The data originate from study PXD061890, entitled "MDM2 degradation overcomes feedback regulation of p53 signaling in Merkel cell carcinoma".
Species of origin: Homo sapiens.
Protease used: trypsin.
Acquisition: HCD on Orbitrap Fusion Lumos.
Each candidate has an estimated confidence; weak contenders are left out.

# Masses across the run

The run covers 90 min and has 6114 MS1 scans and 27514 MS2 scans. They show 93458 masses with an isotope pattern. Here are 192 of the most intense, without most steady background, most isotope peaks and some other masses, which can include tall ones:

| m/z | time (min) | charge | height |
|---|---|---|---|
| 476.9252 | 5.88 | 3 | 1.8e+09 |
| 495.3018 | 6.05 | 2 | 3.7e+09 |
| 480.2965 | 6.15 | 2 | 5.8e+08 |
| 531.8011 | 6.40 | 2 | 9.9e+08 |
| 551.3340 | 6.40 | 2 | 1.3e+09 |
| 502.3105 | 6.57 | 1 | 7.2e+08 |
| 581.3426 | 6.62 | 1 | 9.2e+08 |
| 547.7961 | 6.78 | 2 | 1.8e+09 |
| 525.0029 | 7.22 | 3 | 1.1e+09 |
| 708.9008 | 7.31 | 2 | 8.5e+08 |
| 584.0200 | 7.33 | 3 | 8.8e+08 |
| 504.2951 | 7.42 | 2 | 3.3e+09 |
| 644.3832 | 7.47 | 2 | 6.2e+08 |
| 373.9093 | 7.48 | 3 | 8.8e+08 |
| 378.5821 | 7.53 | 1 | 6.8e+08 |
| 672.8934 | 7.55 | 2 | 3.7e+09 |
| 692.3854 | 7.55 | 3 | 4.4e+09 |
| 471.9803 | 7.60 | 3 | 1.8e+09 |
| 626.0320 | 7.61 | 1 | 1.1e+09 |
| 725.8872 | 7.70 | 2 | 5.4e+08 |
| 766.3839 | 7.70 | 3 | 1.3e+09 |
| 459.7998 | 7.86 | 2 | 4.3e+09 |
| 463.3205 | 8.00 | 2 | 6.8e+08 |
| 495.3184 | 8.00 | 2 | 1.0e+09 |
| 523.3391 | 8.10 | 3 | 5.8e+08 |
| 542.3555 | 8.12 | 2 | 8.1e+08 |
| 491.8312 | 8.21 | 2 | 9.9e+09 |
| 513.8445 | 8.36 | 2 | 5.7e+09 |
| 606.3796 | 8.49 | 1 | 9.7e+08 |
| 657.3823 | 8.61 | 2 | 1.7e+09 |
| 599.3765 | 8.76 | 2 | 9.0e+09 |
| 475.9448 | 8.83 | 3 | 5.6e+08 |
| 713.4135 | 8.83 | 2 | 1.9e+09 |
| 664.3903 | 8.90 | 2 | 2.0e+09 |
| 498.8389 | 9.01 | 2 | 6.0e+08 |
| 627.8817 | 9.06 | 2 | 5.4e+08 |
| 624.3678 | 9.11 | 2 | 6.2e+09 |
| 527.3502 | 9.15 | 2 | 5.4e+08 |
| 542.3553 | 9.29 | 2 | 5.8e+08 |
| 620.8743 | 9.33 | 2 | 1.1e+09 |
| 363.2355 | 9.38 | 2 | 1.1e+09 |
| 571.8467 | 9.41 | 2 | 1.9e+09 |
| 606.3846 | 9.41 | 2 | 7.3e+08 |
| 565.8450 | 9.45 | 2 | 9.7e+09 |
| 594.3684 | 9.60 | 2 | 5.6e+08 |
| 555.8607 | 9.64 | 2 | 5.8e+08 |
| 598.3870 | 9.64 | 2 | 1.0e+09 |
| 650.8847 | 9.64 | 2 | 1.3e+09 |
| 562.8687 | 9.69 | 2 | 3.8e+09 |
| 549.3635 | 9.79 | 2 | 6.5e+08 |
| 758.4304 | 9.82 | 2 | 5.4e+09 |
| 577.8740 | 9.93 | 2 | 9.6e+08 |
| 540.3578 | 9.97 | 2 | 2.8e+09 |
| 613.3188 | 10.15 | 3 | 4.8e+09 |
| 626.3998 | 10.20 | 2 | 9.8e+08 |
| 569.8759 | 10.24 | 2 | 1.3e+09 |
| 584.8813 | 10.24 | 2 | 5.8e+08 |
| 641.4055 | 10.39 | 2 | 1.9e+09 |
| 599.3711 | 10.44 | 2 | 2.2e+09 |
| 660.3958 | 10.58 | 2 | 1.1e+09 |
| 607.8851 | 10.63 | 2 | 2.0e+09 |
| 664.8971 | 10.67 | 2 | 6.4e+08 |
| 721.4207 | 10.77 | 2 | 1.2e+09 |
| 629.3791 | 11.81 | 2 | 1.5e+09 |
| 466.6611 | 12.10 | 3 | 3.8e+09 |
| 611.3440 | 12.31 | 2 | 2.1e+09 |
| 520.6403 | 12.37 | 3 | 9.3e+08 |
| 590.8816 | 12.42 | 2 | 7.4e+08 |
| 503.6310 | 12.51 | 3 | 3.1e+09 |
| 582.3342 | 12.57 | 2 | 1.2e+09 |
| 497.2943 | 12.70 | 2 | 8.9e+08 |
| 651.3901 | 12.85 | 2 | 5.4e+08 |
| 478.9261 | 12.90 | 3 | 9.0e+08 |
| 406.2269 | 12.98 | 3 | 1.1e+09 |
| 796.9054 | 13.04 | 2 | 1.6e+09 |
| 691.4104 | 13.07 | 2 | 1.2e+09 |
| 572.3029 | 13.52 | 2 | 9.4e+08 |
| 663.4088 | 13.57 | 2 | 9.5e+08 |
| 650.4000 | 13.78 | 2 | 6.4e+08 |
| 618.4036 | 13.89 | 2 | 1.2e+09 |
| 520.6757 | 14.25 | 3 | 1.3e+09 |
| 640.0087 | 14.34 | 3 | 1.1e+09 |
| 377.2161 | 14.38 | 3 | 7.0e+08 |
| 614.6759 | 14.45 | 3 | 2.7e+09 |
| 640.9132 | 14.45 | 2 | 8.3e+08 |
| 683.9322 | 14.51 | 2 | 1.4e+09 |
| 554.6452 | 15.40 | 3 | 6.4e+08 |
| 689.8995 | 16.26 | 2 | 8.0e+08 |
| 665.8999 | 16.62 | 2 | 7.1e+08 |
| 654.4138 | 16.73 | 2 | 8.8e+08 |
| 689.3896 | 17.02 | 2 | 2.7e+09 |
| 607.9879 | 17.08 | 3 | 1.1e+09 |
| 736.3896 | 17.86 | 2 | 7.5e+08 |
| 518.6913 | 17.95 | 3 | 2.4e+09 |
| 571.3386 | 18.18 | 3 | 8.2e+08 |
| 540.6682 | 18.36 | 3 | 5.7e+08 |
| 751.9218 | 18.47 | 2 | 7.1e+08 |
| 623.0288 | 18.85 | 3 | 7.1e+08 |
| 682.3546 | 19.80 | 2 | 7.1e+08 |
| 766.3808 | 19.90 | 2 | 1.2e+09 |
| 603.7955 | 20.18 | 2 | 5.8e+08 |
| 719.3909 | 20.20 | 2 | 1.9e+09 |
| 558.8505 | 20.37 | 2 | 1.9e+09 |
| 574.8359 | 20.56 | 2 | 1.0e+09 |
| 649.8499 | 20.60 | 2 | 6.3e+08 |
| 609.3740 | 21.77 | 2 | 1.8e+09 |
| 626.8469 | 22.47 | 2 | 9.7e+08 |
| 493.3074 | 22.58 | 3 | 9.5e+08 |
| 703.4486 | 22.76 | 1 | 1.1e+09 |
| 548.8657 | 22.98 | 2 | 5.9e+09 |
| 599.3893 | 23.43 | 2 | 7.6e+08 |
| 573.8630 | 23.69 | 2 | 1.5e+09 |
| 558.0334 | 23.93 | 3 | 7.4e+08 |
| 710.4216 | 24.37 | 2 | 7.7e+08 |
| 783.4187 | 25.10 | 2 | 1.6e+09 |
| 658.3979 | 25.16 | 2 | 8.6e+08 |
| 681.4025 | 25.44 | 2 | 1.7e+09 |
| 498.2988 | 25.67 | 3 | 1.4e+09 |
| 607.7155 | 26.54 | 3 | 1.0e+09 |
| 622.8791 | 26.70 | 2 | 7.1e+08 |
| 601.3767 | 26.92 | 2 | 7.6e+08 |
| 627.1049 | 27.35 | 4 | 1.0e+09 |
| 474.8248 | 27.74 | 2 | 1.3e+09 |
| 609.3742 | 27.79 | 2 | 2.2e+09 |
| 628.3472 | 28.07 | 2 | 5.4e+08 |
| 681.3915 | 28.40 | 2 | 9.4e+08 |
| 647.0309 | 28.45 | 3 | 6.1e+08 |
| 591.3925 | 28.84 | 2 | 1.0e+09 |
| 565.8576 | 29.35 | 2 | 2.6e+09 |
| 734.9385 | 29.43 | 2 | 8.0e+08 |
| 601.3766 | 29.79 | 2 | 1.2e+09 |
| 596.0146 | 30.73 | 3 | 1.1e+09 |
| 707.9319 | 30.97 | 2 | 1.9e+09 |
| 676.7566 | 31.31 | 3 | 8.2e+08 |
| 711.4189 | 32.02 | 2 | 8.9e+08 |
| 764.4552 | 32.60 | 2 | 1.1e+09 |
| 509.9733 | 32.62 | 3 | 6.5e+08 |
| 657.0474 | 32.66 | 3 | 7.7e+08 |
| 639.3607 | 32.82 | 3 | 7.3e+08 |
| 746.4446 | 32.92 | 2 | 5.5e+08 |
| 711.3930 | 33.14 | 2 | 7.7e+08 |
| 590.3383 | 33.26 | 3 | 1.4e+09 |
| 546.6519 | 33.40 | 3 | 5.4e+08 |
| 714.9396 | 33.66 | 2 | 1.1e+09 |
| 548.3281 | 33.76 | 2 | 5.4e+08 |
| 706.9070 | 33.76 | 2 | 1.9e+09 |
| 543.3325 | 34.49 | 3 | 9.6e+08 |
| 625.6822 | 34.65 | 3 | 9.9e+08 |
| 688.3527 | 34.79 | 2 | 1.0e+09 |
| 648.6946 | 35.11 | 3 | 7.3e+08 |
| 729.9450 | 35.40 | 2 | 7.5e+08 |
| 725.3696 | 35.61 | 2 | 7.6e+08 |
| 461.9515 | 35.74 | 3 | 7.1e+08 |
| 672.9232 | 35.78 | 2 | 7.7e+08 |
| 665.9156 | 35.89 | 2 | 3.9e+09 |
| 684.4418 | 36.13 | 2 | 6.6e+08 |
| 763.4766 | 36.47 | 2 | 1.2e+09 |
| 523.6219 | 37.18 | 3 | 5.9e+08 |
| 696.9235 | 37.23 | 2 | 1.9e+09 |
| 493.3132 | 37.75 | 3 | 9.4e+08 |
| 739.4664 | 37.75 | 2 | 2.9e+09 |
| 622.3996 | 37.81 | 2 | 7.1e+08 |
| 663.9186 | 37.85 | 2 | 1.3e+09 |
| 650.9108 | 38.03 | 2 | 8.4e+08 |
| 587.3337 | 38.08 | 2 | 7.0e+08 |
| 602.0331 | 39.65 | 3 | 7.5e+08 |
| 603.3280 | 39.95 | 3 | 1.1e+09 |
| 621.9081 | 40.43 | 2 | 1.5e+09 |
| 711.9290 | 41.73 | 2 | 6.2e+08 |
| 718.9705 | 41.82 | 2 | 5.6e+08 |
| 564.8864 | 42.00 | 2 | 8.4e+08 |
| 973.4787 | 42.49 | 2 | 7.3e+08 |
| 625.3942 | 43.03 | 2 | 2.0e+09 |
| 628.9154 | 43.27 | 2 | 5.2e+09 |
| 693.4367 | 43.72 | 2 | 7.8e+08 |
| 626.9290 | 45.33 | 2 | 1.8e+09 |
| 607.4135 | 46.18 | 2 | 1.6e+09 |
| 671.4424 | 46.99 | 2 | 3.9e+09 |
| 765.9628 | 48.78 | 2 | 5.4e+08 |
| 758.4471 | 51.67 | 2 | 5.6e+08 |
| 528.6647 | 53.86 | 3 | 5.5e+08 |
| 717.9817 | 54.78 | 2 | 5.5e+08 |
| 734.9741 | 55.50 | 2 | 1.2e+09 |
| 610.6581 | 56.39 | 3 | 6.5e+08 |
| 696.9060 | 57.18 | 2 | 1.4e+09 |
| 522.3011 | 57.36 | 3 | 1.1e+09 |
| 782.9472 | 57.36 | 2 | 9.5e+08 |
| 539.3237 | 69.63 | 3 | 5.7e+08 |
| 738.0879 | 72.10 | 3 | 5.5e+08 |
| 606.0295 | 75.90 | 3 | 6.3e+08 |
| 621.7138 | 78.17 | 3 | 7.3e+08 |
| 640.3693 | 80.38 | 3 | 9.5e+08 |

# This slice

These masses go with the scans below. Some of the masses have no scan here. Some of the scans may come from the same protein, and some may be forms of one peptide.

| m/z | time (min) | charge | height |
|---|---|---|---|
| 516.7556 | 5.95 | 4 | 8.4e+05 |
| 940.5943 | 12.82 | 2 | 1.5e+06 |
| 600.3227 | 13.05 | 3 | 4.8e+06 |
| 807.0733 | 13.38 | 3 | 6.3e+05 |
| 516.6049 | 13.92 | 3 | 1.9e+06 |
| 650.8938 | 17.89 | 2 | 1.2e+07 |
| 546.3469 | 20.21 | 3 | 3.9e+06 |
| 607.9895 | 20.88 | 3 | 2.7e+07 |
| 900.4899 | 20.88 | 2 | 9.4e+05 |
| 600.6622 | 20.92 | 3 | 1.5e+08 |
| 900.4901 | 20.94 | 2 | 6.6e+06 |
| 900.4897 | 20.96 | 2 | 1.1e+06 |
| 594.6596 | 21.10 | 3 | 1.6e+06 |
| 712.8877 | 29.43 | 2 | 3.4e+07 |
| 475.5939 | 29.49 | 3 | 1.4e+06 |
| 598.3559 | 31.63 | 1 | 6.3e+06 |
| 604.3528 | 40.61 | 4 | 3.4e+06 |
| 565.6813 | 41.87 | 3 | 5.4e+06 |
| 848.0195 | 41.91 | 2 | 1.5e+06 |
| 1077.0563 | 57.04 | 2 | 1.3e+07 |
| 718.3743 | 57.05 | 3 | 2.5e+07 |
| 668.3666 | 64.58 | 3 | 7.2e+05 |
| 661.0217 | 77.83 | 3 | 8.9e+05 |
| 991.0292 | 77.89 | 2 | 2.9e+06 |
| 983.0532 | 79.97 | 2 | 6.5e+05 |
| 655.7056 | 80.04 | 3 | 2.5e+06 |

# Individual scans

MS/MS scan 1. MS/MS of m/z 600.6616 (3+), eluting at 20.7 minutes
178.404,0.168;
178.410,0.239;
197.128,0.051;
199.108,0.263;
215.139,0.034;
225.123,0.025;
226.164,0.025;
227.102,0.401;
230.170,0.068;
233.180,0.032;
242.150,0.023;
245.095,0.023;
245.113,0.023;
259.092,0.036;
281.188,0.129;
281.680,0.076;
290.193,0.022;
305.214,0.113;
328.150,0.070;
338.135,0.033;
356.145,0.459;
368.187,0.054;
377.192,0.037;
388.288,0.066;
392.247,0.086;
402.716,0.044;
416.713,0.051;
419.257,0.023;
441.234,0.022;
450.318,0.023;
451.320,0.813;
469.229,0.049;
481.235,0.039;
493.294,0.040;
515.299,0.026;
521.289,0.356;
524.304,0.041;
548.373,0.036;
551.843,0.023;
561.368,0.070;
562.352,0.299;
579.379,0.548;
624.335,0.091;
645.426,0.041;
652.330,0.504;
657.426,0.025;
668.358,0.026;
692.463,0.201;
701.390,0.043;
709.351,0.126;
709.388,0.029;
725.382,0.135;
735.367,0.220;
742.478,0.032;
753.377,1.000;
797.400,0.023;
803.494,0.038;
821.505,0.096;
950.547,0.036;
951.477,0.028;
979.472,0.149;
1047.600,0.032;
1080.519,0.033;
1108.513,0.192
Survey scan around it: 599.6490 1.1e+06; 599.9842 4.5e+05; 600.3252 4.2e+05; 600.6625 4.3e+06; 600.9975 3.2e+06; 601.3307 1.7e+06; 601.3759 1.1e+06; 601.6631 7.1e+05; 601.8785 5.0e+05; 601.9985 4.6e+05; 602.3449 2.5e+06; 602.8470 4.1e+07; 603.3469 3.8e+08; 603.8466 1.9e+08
Match: [TMTpro]-SEMTPEELQK[TMTpro]
Estimated probability: 0.99
Identified fragments: 451.320 y_1 | 226.164 y_1 2+ | 579.379 y_2 | 290.193 y_2 2+ | 692.463 y_3 | 821.505 y_4 | 950.547 y_5 | 1047.600 y_6 | 524.304 y_6 2+ | 392.247 b_1 | 521.289 b_2 | 652.330 b_3 | 753.377 b_4 | 979.472 b_6 | 1108.513 b_7 | 561.368 y_2-H2O | 562.352 y_2-NH3 | 281.680 y_2-NH3 2+ | 803.494 y_4-H2O | 515.299 y_6-H2O 2+ | 735.367 b_4-H2O | 493.294 a_2 | 624.335 a_3 | 725.382 a_4 | 951.477 a_6 | 1080.519 a_7 | 199.108 internal TP | 227.102 internal PE | 242.150 internal LQ | 259.092 internal EE | 328.150 internal TPE | 338.135 internal PEE-H2O | 356.145 internal PEE | 469.229 internal PEEL | 305.214 intact tag

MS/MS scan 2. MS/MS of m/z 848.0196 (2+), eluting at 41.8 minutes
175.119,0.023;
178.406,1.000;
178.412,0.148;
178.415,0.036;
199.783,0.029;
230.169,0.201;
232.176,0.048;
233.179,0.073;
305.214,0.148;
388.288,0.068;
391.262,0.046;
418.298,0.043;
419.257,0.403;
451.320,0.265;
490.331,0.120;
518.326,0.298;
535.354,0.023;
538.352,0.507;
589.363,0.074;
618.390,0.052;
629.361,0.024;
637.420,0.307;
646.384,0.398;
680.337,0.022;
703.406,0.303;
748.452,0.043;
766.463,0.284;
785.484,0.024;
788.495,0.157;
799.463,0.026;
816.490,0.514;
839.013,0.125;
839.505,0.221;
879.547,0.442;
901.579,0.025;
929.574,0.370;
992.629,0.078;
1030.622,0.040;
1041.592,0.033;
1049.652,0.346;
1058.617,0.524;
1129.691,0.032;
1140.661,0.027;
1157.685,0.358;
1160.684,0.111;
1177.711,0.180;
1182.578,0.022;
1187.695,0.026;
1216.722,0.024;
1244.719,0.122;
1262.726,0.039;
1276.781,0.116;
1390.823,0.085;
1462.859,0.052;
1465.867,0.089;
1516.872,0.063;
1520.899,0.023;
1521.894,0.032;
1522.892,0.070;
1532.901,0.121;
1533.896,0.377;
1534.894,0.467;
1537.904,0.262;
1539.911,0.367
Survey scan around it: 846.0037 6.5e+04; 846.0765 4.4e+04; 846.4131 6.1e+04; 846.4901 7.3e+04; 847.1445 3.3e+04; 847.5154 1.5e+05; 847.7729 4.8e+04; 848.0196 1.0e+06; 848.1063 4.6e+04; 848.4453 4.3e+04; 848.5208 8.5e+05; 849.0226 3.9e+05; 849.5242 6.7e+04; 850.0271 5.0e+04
Match: [TMTpro]-NVQGILEVSK[TMTpro]
Estimated probability: 0.99
Identified fragments: 451.320 y_1 | 538.352 y_2 | 637.420 y_3 | 766.463 y_4 | 879.547 y_5 | 992.629 y_6 | 1049.652 y_7 | 1177.711 y_8 | 589.363 y_8 2+ | 1276.781 y_9 | 419.257 b_1 | 518.326 b_2 | 646.384 b_3 | 703.406 b_4 | 816.490 b_5 | 929.574 b_6 | 1058.617 b_7 | 1157.685 b_8 | 1244.719 b_9 | 748.452 y_4-H2O | 1160.684 y_8-NH3 | 629.361 b_3-NH3 | 799.463 b_5-NH3 | 1041.592 b_7-NH3 | 1140.661 b_8-NH3 | 391.262 a_1 | 490.331 a_2 | 618.390 a_3 | 788.495 a_5 | 901.579 a_6 | 1030.622 a_7 | 1129.691 a_8 | 1216.722 a_9 | 839.013 precursor-H2O 2+ | 839.505 precursor-NH3 2+ | 305.214 intact tag

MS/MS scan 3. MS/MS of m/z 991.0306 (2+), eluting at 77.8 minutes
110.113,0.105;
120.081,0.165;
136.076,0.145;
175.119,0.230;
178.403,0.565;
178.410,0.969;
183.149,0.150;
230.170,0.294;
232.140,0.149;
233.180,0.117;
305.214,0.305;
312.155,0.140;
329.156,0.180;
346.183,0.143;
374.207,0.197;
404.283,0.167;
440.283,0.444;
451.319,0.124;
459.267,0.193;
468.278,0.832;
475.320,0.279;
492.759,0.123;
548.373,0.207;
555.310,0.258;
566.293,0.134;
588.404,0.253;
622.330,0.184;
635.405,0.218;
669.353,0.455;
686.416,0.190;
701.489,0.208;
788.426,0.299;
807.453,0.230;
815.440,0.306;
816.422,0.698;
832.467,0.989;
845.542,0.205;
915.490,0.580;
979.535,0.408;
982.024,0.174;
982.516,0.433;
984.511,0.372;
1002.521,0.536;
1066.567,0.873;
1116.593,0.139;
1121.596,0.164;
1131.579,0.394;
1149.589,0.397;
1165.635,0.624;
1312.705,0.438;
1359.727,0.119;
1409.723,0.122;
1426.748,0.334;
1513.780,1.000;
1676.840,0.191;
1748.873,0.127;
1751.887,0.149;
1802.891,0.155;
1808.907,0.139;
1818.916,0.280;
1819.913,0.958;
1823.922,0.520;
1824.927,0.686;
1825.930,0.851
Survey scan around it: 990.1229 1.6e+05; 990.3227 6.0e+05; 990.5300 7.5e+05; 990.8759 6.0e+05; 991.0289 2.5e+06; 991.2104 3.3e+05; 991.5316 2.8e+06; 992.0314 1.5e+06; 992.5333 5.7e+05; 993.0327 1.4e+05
Match: [TMTpro]-YSNFVSFPLYLNGR
Estimated probability: 0.99
Identified fragments: 175.119 y_1 | 232.140 y_2 | 346.183 y_3 | 459.267 y_4 | 622.330 y_5 | 832.467 y_7 | 979.535 y_8 | 1066.567 y_9 | 1165.635 y_10 | 1312.705 y_11 | 1426.748 y_12 | 1513.780 y_13 | 468.278 b_1 | 555.310 b_2 | 669.353 b_3 | 816.422 b_4 | 915.490 b_5 | 1002.521 b_6 | 1149.589 b_7 | 1359.727 b_9 | 329.156 y_3-NH3 | 815.440 y_7-NH3 | 1409.723 y_12-NH3 | 984.511 b_6-H2O | 1131.579 b_7-H2O | 440.283 a_1 | 788.426 a_4 | 1121.596 a_7 | 982.024 precursor-H2O 2+ | 982.516 precursor-NH3 2+ | 374.207 internal PLY | 120.081 imm(F) | 136.076 imm(Y) | 305.214 intact tag
Another precursor seems to contribute: [TMTpro]-VALIGSPVDLTYTYDHLGDSPK[TMTpro] [z=3] - 451.319 y_1 | 475.320 b_2 | 548.373 y_2 | 588.404 b_3 | 635.405 y_3 | 701.489 b_4 | 807.453 y_5 | 845.542 b_6

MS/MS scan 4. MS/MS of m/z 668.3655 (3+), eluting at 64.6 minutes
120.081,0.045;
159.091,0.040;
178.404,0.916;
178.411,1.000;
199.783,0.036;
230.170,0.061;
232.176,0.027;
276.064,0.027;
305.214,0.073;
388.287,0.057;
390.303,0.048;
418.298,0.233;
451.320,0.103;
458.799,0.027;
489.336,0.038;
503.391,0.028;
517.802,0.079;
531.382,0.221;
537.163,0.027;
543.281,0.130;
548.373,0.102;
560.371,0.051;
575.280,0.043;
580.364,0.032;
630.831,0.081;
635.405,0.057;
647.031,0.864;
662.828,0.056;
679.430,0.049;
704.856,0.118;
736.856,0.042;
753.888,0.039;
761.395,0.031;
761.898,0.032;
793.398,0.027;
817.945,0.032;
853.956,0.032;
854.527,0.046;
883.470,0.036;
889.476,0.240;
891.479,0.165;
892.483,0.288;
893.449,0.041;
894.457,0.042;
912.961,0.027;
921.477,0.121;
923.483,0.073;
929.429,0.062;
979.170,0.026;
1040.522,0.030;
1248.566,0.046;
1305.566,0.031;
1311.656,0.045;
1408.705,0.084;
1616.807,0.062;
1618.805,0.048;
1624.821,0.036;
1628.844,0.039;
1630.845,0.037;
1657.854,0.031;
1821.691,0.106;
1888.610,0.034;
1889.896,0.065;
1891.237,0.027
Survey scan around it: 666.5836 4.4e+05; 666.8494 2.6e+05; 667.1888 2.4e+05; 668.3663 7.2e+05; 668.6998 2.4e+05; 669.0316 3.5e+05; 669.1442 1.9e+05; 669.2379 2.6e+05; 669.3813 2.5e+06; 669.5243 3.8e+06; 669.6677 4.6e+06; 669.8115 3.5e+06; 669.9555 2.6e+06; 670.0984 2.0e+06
Match: [TMTpro]-LLPPEWM[Oxidation]DVEK[TMTpro] with a sodium ion in place of a proton (+21.982 Da); the site is not settled
Estimated probability: 0.40
Competing matches: another sequence or form (0.60)
Identified fragments: 451.320 y_1 | 580.364 y_2 | 679.430 y_3 | 575.280 y_6 2+ | 736.856 y_9 2+ | 793.398 y_10 2+ | 418.298 b_1 | 531.382 b_2 | 854.527 b_5 | 543.281 y_6-CH4SO 2+ | 1311.656 y_8-CH4SO | 1408.705 y_9-CH4SO | 704.856 y_9-CH4SO 2+ | 761.395 y_10-CH4SO 2+ | 390.303 a_1 | 503.391 a_2 | 647.031 precursor-CH4SO 3+ | 159.091 imm(W) | 305.214 intact tag | 761.898 y_10-CH4SO 2+ isotope

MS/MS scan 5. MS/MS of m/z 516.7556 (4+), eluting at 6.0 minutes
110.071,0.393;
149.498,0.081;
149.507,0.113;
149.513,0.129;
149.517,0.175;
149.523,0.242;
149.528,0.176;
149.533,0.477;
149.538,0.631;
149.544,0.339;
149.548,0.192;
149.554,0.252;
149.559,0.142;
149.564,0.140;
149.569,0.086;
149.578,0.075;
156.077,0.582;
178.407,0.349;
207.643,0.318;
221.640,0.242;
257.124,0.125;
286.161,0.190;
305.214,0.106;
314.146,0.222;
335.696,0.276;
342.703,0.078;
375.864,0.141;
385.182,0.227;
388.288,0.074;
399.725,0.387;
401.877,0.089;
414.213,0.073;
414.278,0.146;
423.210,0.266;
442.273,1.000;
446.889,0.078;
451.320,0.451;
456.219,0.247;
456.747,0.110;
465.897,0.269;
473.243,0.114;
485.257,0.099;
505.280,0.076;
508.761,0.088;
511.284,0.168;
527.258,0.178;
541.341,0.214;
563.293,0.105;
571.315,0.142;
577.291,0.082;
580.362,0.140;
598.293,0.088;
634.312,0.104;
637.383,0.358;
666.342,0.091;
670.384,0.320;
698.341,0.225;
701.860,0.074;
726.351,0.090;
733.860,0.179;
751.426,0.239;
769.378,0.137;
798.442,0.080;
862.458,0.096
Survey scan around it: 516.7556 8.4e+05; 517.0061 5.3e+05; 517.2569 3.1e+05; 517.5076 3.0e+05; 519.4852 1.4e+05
Match: [TMTpro]-HELNM[Oxidation]AHNAGAAAAAGTH
Estimated probability: 0.99
Identified fragments: 156.077 y_1 | 257.124 y_2 | 314.146 y_3 | 385.182 y_4 | 456.219 y_5 | 527.258 y_6 | 598.293 y_7 | 726.351 y_9 | 442.273 b_1 | 221.640 b_1 2+ | 571.315 b_2 | 286.161 b_2 2+ | 342.703 b_3 2+ | 798.442 b_4 | 399.725 b_4 2+ | 473.243 b_5 2+ | 508.761 b_6 2+ | 577.291 b_7 2+ | 634.312 b_8 2+ | 423.210 b_8 3+ | 446.889 b_9 3+ | 698.341 b_10 2+ | 465.897 b_10 3+ | 733.860 b_11 2+ | 769.378 b_12 2+ | 414.278 a_1 | 110.071 imm(H) | 305.214 intact tag

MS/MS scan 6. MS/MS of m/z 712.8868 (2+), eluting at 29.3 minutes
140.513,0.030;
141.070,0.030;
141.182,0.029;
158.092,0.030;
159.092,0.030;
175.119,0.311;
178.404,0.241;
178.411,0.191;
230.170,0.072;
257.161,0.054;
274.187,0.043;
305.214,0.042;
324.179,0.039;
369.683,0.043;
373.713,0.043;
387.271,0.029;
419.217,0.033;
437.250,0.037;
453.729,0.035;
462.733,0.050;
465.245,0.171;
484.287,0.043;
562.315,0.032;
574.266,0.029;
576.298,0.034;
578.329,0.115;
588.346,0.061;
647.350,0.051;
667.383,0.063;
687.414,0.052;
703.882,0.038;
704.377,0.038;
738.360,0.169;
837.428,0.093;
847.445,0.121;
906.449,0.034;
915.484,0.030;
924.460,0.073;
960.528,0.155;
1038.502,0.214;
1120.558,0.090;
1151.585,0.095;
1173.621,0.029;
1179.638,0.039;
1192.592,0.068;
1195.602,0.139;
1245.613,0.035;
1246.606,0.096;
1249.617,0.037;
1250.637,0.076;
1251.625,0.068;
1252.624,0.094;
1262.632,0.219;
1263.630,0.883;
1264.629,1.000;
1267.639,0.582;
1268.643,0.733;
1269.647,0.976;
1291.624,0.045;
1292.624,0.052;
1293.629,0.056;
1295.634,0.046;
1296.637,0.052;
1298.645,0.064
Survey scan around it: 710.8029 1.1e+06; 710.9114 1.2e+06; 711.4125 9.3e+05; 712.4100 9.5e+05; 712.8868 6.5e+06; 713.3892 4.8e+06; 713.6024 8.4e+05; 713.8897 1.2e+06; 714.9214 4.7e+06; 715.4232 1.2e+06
Match: [TMTpro]-C[Carbamidomethyl]IC[Carbamidomethyl]VSNIVR
Estimated probability: 0.99
Identified fragments: 175.119 y_1 | 274.187 y_2 | 387.271 y_3 | 588.346 y_5 | 687.414 y_6 | 847.445 y_7 | 960.528 y_8 | 465.245 b_1 | 578.329 b_2 | 738.360 b_3 | 837.428 b_4 | 924.460 b_5 | 1038.502 b_6 | 1151.585 b_7 | 158.092 y_1-NH3 | 257.161 y_2-NH3 | 484.287 y_4-NH3 | 906.449 b_5-H2O | 437.250 a_1 | 703.882 precursor-H2O 2+ | 704.377 precursor-NH3 2+ | 305.214 intact tag

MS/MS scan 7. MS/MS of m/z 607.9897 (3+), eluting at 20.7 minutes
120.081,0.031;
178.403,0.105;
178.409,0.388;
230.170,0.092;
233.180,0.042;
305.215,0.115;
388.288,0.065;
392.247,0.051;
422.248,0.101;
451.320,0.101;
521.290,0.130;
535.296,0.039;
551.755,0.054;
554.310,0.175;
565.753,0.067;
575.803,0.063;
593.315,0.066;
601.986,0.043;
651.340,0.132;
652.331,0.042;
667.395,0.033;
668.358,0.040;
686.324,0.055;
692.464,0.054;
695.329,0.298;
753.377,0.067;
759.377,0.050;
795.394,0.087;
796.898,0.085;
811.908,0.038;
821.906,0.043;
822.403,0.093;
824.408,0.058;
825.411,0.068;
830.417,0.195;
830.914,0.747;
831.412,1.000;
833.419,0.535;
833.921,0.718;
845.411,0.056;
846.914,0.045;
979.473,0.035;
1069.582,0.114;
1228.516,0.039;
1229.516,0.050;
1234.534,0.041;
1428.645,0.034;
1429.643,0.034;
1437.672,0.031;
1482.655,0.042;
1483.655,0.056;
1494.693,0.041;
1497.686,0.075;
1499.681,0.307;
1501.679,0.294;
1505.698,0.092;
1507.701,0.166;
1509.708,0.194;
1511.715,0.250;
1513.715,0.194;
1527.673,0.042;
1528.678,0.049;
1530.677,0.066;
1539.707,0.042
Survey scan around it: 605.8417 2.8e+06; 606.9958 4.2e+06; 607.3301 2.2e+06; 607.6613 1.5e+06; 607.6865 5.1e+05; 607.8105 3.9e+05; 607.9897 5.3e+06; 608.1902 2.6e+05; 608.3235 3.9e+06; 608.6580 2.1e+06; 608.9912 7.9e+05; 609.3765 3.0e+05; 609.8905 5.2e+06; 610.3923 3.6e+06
Match: [TMTpro]-SEMTPEELQK[TMTpro] and a sodium ion in place of a proton (+21.982 Da), position not fixed by the fragments
Estimated probability: 0.40
Competing matches: another sequence or form (0.60)
Identified fragments: 451.320 y_1 | 692.464 y_3 | 422.248 y_4 2+ | 1069.582 y_6 | 535.296 y_6 2+ | 651.340 y_8 2+ | 392.247 b_1 | 521.290 b_2 | 652.331 b_3 | 753.377 b_4 | 979.473 b_6 | 601.986 precursor-H2O 3+ | 305.215 intact tag

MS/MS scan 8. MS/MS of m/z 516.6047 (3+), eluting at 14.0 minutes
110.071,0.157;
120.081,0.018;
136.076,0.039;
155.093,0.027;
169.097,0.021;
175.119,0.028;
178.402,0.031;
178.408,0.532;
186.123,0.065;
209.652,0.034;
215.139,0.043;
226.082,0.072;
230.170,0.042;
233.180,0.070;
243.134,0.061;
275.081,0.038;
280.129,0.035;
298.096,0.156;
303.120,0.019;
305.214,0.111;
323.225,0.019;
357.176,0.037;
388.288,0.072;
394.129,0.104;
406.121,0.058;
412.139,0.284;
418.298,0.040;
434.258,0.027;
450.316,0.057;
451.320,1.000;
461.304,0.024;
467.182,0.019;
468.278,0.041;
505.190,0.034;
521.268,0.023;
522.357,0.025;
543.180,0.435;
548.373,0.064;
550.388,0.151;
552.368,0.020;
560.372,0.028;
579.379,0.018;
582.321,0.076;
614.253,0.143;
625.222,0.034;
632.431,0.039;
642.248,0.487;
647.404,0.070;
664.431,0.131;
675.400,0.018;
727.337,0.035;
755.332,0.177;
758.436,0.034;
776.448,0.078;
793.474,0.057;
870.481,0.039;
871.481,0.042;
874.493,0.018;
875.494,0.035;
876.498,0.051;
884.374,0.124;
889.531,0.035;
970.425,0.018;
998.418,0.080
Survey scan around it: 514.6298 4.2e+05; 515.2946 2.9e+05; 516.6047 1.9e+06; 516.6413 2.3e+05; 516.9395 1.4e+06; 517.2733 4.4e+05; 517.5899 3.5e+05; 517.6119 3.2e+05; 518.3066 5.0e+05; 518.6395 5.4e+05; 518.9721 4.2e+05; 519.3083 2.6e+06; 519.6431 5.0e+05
Match: HC[Carbamidomethyl]NMVLENVK[TMTpro]
Estimated probability: 0.99
Identified fragments: 451.320 y_1 | 550.388 y_2 | 664.431 y_3 | 793.474 y_4 | 298.096 b_2 | 412.139 b_3 | 543.180 b_4 | 642.248 b_5 | 755.332 b_6 | 884.374 b_7 | 998.418 b_8 | 647.404 y_3-NH3 | 776.448 y_4-NH3 | 889.531 y_5-NH3 | 394.129 b_3-H2O | 625.222 b_5-NH3 | 614.253 a_5 | 727.337 a_6 | 970.425 a_8 | 215.139 internal LE-CO | 243.134 internal LE | 275.081 internal C[Carbamidomethyl]N | 357.176 internal LEN | 406.121 internal C[Carbamidomethyl]NM | 505.190 internal C[Carbamidomethyl]NMV | 110.071 imm(H) | 305.214 intact tag

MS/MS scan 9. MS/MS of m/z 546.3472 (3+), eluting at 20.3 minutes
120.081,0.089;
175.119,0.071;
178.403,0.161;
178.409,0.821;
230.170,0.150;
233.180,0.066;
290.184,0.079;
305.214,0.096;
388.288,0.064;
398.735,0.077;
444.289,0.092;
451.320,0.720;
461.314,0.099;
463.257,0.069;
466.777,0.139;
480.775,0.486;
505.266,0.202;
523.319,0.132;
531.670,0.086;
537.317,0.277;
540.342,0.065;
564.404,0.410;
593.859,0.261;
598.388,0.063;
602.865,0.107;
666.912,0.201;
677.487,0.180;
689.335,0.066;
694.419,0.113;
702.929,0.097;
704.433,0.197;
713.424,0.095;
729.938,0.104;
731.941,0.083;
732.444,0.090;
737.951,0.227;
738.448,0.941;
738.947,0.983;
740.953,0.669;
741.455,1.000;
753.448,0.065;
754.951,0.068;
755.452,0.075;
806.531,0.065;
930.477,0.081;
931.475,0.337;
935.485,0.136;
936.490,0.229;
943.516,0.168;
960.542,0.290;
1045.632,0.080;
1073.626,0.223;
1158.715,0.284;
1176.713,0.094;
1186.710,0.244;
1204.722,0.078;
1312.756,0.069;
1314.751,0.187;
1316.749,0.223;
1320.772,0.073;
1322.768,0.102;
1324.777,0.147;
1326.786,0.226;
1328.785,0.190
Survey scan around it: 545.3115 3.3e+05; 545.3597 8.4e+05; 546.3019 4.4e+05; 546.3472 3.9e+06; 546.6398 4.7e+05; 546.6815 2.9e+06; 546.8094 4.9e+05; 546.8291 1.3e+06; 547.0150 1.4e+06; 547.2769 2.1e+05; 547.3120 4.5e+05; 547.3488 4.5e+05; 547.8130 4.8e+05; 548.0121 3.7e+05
Match: [TMTpro]-RPTATELLK[TMTpro]
Estimated probability: 0.85
Competing matches: [TMTpro]-REIQELLK[TMTpro] (0.10)
The fragments do not clearly separate these candidates.
Identified fragments, taking the likeliest candidate: 451.320 y_1 | 564.404 y_2 | 677.487 y_3 | 806.531 y_4 | 1176.713 y_8 | 461.314 b_1 | 960.542 b_6 | 480.775 b_6 2+ | 1073.626 b_7 | 537.317 b_7 2+ | 1186.710 b_8 | 593.859 b_8 2+ | 1158.715 y_8-H2O | 713.424 b_4-NH3 | 943.516 b_6-NH3 | 1045.632 a_7 | 305.214 intact tag

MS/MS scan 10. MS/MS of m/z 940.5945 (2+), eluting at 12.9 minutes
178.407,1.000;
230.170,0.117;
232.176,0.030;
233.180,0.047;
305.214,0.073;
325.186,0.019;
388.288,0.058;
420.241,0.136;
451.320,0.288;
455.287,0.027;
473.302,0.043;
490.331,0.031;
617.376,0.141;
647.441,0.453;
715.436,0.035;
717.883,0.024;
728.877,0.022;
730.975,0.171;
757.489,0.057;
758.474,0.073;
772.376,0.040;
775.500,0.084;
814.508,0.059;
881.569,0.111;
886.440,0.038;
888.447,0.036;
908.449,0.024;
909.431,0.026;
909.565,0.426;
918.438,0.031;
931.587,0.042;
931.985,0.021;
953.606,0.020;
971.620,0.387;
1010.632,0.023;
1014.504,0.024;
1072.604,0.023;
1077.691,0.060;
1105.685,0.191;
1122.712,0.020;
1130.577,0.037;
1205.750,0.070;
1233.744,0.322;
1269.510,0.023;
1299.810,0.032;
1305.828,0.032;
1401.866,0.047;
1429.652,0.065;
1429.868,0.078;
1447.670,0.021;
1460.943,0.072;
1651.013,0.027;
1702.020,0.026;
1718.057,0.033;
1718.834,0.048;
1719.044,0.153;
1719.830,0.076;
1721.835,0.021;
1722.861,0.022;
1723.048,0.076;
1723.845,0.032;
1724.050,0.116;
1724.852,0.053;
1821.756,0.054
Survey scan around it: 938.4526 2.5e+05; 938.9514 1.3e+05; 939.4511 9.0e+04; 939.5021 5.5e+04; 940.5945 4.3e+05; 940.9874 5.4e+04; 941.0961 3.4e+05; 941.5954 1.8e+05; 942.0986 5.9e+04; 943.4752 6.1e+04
Match: [TMTpro]-DGK[TMTpro]PVQPVK[TMTpro]
Estimated probability: 0.99
Identified fragments: 451.320 y_1 | 647.441 y_3 | 775.500 y_4 | 971.620 y_6 | 1460.943 y_8 | 730.975 y_8 2+ | 420.241 b_1 | 909.565 b_3 | 1105.685 b_5 | 1233.744 b_6 | 617.376 b_6 2+ | 1429.868 b_8 | 715.436 b_8 2+ | 757.489 y_4-H2O | 758.474 y_4-NH3 | 881.569 a_3 | 1077.691 a_5 | 1205.750 a_6 | 1401.866 a_8 | 931.587 precursor-H2O 2+ | 325.186 internal PVQ | 490.331 internal GK[TMTpro] | 305.214 intact tag

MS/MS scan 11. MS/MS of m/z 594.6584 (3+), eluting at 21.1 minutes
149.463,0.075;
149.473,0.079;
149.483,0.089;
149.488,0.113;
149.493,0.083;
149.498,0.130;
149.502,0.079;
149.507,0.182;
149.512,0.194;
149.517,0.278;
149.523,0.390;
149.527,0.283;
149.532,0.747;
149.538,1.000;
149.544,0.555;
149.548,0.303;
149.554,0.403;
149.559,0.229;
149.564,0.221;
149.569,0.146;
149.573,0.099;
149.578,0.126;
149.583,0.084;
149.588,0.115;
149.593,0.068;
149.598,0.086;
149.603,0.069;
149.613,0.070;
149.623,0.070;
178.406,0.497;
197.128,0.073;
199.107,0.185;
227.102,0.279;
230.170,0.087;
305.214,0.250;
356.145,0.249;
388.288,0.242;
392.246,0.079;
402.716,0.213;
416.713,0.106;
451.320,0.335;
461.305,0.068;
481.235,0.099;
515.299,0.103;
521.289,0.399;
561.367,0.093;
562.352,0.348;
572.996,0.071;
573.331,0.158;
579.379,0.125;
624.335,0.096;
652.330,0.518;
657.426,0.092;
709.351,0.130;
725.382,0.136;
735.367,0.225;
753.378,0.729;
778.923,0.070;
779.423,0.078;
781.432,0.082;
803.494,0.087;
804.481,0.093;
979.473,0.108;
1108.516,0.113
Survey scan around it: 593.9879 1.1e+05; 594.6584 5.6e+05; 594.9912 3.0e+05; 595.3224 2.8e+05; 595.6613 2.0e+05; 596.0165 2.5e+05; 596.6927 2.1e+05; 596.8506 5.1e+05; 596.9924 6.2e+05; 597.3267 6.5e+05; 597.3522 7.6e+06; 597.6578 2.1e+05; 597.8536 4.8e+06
Match: [TMTpro]-SEMTPEE[Dehydrated]LQK[TMTpro]
Estimated probability: 0.30
Competing matches: [TMTpro]-SEMTPE[Dehydrated]ELQK[TMTpro] (0.15); another sequence or form (0.55)
These differ only in where the modification sits.
Identified fragments, taking the likeliest candidate: 451.320 y_1 | 579.379 y_2 | 803.494 y_4 | 515.299 y_6 2+ | 392.246 b_1 | 521.289 b_2 | 652.330 b_3 | 753.378 b_4 | 979.473 b_6 | 561.367 y_2-H2O | 562.352 y_2-NH3 | 735.367 b_4-H2O | 624.335 a_3 | 725.382 a_4 | 305.214 intact tag

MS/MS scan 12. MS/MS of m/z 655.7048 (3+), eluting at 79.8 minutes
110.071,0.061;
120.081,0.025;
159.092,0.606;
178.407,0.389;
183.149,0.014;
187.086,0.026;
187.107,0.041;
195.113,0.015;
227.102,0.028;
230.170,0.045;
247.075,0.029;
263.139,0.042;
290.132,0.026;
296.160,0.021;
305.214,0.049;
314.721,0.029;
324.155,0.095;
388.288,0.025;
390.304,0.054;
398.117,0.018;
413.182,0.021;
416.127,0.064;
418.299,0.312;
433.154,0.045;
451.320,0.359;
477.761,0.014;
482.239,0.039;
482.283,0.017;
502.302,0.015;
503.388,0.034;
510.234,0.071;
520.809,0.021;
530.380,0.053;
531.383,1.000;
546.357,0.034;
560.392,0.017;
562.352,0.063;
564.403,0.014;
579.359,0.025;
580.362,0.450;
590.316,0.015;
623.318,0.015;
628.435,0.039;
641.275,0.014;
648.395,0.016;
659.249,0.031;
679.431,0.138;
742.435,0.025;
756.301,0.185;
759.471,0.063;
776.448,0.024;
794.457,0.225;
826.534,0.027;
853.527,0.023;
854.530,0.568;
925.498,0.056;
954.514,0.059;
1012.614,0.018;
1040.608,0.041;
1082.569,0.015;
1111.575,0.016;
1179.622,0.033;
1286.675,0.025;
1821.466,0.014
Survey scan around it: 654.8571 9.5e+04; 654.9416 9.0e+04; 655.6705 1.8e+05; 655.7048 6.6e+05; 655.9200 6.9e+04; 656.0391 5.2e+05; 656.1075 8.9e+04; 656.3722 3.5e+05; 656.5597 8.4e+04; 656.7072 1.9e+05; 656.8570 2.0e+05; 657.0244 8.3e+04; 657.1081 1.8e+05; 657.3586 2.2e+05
Match: [TMTpro]-LLPPEWMDVEK[TMTpro]
Estimated probability: 0.99
Identified fragments: 451.320 y_1 | 580.362 y_2 | 679.431 y_3 | 794.457 y_4 | 925.498 y_5 | 1111.575 y_6 | 418.299 b_1 | 531.383 b_2 | 628.435 b_3 | 854.530 b_5 | 1040.608 b_6 | 1286.675 b_8 | 562.352 y_2-H2O | 776.448 y_4-H2O | 390.304 a_1 | 503.388 a_2 | 826.534 a_5 | 1012.614 a_6 | 195.113 internal PP | 227.102 internal PE | 247.075 internal MD | 324.155 internal PPE | 413.182 internal PEW | 433.154 internal WMD | 510.234 internal PPEW | 641.275 internal PPEWM | 659.249 internal PEWMD | 756.301 internal PPEWMD | 159.092 imm(W) | 305.214 intact tag

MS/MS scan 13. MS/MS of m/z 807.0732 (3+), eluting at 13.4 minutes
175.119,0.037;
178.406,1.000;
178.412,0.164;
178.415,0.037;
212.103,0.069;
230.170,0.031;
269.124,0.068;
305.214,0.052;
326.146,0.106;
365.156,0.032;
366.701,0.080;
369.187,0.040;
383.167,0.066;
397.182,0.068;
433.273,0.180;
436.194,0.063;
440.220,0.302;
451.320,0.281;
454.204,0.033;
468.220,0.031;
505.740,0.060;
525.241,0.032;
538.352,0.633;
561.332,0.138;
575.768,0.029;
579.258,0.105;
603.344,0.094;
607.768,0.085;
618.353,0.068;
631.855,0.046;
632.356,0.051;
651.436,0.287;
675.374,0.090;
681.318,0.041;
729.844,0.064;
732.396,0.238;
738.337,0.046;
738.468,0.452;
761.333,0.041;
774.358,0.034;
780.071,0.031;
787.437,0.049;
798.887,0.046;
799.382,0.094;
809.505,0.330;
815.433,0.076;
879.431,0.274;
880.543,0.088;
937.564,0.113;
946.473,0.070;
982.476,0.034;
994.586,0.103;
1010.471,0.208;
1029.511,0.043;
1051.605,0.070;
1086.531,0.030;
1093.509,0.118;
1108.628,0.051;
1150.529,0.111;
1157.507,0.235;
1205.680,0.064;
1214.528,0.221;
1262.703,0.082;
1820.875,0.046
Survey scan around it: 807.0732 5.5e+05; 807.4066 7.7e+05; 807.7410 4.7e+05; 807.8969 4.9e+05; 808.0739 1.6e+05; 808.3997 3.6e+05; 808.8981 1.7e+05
Match: [TMTpro]-QQGGGM[Oxidation]MM[Oxidation]GPGGGGAASLSK[TMTpro]
Estimated probability: 0.99
Identified fragments: 451.320 y_1 | 538.352 y_2 | 651.436 y_3 | 738.468 y_4 | 809.505 y_5 | 880.543 y_6 | 937.564 y_7 | 994.586 y_8 | 1051.605 y_9 | 1108.628 y_10 | 1205.680 y_11 | 603.344 y_11 2+ | 1262.703 y_12 | 631.855 y_12 2+ | 433.273 b_1 | 561.332 b_2 | 618.353 b_3 | 675.374 b_4 | 732.396 b_5 | 879.431 b_6 | 1010.471 b_7 | 1157.507 b_8 | 1214.528 b_9 | 815.433 b_6-CH4SO | 946.473 b_7-CH4SO | 1093.509 b_8-CH4SO | 1150.529 b_9-CH4SO | 982.476 a_7 | 212.103 internal GPG | 269.124 internal GPGG | 326.146 internal PGGGG | 397.182 internal PGGGGA | 305.214 intact tag | 632.356 y_12 2+ isotope

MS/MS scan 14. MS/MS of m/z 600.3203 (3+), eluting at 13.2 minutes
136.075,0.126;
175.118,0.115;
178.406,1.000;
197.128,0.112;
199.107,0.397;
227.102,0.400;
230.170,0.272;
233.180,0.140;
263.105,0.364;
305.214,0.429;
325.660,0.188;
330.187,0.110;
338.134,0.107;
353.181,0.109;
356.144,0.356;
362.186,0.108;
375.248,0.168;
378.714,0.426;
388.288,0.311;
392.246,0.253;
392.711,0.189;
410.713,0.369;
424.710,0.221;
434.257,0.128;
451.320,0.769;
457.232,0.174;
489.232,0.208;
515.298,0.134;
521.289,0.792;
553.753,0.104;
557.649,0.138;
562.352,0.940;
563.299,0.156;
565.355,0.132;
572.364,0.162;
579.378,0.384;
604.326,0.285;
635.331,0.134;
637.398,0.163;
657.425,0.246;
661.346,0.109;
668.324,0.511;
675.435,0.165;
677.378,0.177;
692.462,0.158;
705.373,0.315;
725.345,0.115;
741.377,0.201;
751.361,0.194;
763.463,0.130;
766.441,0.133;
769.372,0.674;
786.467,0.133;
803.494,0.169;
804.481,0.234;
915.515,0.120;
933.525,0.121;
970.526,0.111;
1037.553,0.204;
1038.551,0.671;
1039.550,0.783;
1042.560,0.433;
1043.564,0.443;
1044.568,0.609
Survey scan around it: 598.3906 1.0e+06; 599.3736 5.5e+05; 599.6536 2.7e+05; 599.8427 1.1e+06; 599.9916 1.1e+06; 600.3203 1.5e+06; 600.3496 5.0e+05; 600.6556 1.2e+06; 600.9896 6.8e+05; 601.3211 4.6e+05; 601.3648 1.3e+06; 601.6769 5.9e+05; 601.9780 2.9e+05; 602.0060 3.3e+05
Match: no peptide assigned

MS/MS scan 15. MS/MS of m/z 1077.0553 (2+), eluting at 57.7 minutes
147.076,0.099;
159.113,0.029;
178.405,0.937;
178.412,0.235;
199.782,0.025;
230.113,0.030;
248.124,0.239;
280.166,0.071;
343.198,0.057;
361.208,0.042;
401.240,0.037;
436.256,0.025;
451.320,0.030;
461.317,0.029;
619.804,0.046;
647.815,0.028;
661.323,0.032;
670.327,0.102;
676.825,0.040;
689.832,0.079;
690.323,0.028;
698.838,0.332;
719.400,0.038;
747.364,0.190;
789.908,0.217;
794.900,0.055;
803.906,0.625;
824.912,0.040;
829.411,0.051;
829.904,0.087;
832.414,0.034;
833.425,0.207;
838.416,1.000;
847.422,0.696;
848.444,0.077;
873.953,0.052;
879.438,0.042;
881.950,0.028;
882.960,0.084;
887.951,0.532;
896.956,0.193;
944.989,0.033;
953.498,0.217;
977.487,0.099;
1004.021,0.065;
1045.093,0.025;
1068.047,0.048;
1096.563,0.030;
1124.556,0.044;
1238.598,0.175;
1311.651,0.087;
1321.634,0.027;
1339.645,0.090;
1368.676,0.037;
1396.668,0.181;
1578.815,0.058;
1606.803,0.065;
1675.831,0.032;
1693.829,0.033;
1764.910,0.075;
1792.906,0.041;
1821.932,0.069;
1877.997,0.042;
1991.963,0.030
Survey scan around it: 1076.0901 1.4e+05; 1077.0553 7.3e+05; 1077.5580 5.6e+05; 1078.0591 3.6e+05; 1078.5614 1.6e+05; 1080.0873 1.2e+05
Match: [TMTpro]-REEEEFNTGPLSVLTQ
Estimated probability: 0.99
Identified fragments: 147.076 y_1 | 248.124 y_2 | 361.208 y_3 | 461.317 b_1 | 719.400 b_3 | 848.444 b_4 | 977.487 b_5 | 1124.556 b_6 | 1238.598 b_7 | 1339.645 b_8 | 670.327 b_8 2+ | 1396.668 b_9 | 698.838 b_9 2+ | 747.364 b_10 2+ | 1606.803 b_11 | 803.906 b_11 2+ | 1693.829 b_12 | 847.422 b_12 2+ | 1792.906 b_13 | 896.956 b_13 2+ | 953.498 b_14 2+ | 1004.021 b_15 2+ | 230.113 y_2-H2O | 343.198 y_3-H2O | 1321.634 b_8-H2O | 661.323 b_8-H2O 2+ | 689.832 b_9-H2O 2+ | 690.323 b_9-NH3 2+ | 794.900 b_11-H2O 2+ | 1675.831 b_12-H2O | 838.416 b_12-H2O 2+ | 887.951 b_13-H2O 2+ | 944.989 b_14-NH3 2+ | 1096.563 a_6 | 1311.651 a_8 | 1368.676 a_9 | 1578.815 a_11 | 1764.910 a_13 | 1068.047 precursor-H2O 2+ | 401.240 internal SVLT

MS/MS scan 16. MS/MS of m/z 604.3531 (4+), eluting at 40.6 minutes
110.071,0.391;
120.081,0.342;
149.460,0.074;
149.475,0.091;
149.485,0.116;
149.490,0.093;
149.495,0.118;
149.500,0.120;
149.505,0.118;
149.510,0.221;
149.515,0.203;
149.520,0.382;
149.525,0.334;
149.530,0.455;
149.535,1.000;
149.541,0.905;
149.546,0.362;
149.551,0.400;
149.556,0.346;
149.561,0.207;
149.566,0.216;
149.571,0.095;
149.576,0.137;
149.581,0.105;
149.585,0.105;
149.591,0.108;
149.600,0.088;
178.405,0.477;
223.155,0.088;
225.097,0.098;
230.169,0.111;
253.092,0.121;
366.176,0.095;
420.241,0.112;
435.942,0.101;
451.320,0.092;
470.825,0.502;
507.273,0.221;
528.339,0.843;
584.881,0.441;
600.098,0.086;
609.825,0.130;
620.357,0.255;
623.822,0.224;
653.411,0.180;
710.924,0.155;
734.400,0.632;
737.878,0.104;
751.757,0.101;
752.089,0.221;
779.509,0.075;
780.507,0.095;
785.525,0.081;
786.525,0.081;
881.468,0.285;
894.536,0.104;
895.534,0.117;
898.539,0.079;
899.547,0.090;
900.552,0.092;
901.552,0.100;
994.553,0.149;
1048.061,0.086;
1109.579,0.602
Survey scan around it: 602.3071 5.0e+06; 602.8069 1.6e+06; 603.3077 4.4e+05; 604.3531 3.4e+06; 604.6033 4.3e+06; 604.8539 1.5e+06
Match: [TMTpro]-DSINFLDHIN[Deamidated]GK[TMTpro]K[TMTpro]
Estimated probability: 0.99
Identified fragments: 451.320 y_1 | 470.825 y_3 2+ | 528.339 y_4 2+ | 584.881 y_5 2+ | 653.411 y_6 2+ | 435.942 y_6 3+ | 710.924 y_7 2+ | 420.241 b_1 | 507.273 b_2 | 620.357 b_3 | 734.400 b_4 | 881.468 b_5 | 994.553 b_6 | 1109.579 b_7 | 623.822 b_8 2+ | 737.878 b_10 2+ | 600.098 precursor-NH3 4+ | 366.176 internal LDH | 110.071 imm(H) | 120.081 imm(F)

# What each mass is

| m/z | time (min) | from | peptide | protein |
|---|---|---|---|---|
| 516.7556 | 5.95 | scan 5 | [TMTpro]-HELNM[Oxidation]AHNAGAAAAAGTH | ARID1B |
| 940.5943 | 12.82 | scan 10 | [TMTpro]-DGK[TMTpro]PVQPVK[TMTpro] | ZMAT2 |
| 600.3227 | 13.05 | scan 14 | unlabelled | - |
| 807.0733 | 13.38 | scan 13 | [TMTpro]-QQGGGM[Oxidation]MM[Oxidation]GPGGGGAASLSK[TMTpro] | ARID1B |
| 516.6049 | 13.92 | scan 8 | HC[Carbamidomethyl]NMVLENVK[TMTpro] | SNRPD2 |
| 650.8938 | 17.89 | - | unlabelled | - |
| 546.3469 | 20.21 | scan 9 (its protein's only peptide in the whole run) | [TMTpro]-RPTATELLK[TMTpro] | EIF2AK4 (rests on one peptide) |
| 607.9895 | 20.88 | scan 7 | [TMTpro]-SEMTPEELQK[TMTpro] plus a sodium ion in place of a proton (+21.982 Da), site not determined (only a guess) | SNRPD2, if the peptide is right |
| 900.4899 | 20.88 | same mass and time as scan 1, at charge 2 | [TMTpro]-SEMTPEELQK[TMTpro] | SNRPD2 |
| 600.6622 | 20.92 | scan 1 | [TMTpro]-SEMTPEELQK[TMTpro] | SNRPD2 |
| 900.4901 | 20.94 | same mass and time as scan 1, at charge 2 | [TMTpro]-SEMTPEELQK[TMTpro] | SNRPD2 |
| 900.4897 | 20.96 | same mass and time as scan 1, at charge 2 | [TMTpro]-SEMTPEELQK[TMTpro] | SNRPD2 |
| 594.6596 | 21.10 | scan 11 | [TMTpro]-SEMTPEE[Dehydrated]LQK[TMTpro] (only a guess) | SNRPD2, if the peptide is right |
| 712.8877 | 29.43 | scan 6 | [TMTpro]-C[Carbamidomethyl]IC[Carbamidomethyl]VSNIVR | ARID1B |
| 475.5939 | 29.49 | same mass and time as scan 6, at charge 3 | [TMTpro]-C[Carbamidomethyl]IC[Carbamidomethyl]VSNIVR | ARID1B |
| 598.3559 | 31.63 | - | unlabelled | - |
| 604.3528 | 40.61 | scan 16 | [TMTpro]-DSINFLDHIN[Deamidated]GK[TMTpro]K[TMTpro] | ZMAT2 |
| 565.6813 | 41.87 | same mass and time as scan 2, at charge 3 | [TMTpro]-NVQGILEVSK[TMTpro] | NAXD |
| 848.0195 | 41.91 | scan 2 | [TMTpro]-NVQGILEVSK[TMTpro] | NAXD |
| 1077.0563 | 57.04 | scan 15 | [TMTpro]-REEEEFNTGPLSVLTQ | SNRPD2 |
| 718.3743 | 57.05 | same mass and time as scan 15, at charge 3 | [TMTpro]-REEEEFNTGPLSVLTQ | SNRPD2 |
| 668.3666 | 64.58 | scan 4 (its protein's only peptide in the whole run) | [TMTpro]-LLPPEWM[Oxidation]DVEK[TMTpro] plus a sodium ion in place of a proton (+21.982 Da), site not determined (only a guess) | GINS2, if the peptide is right (rests on one peptide) |
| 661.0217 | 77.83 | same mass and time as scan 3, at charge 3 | [TMTpro]-YSNFVSFPLYLNGR | TRAP1 |
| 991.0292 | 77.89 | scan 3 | [TMTpro]-YSNFVSFPLYLNGR | TRAP1 |
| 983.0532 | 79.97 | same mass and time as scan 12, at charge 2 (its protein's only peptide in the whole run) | [TMTpro]-LLPPEWMDVEK[TMTpro] | GINS2 (rests on one peptide) |
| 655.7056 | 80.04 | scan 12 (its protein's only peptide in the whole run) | [TMTpro]-LLPPEWMDVEK[TMTpro] | GINS2 (rests on one peptide) |

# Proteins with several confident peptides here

- Scans 1, 8 and 15: 3 peptides of Small nuclear ribonucleoprotein Sm D2 (SNRPD2, P62316). These scans cover residues 9-34 and 62-71 of its 118 residues. Scans 7 and 11 may belong here too.
- Scans 5, 6 and 13: 3 peptides of AT-rich interactive domain-containing protein 1B (ARID1B, Q8NFD5). These scans cover residues 80-97, 456-475 and 2015-2023 of its 2319 residues.
- Scans 10 and 16: 2 peptides of Zinc finger matrin-type protein 2 (ZMAT2, Q96NC0). These scans cover residues 37-45 and 91-103 of its 199 residues.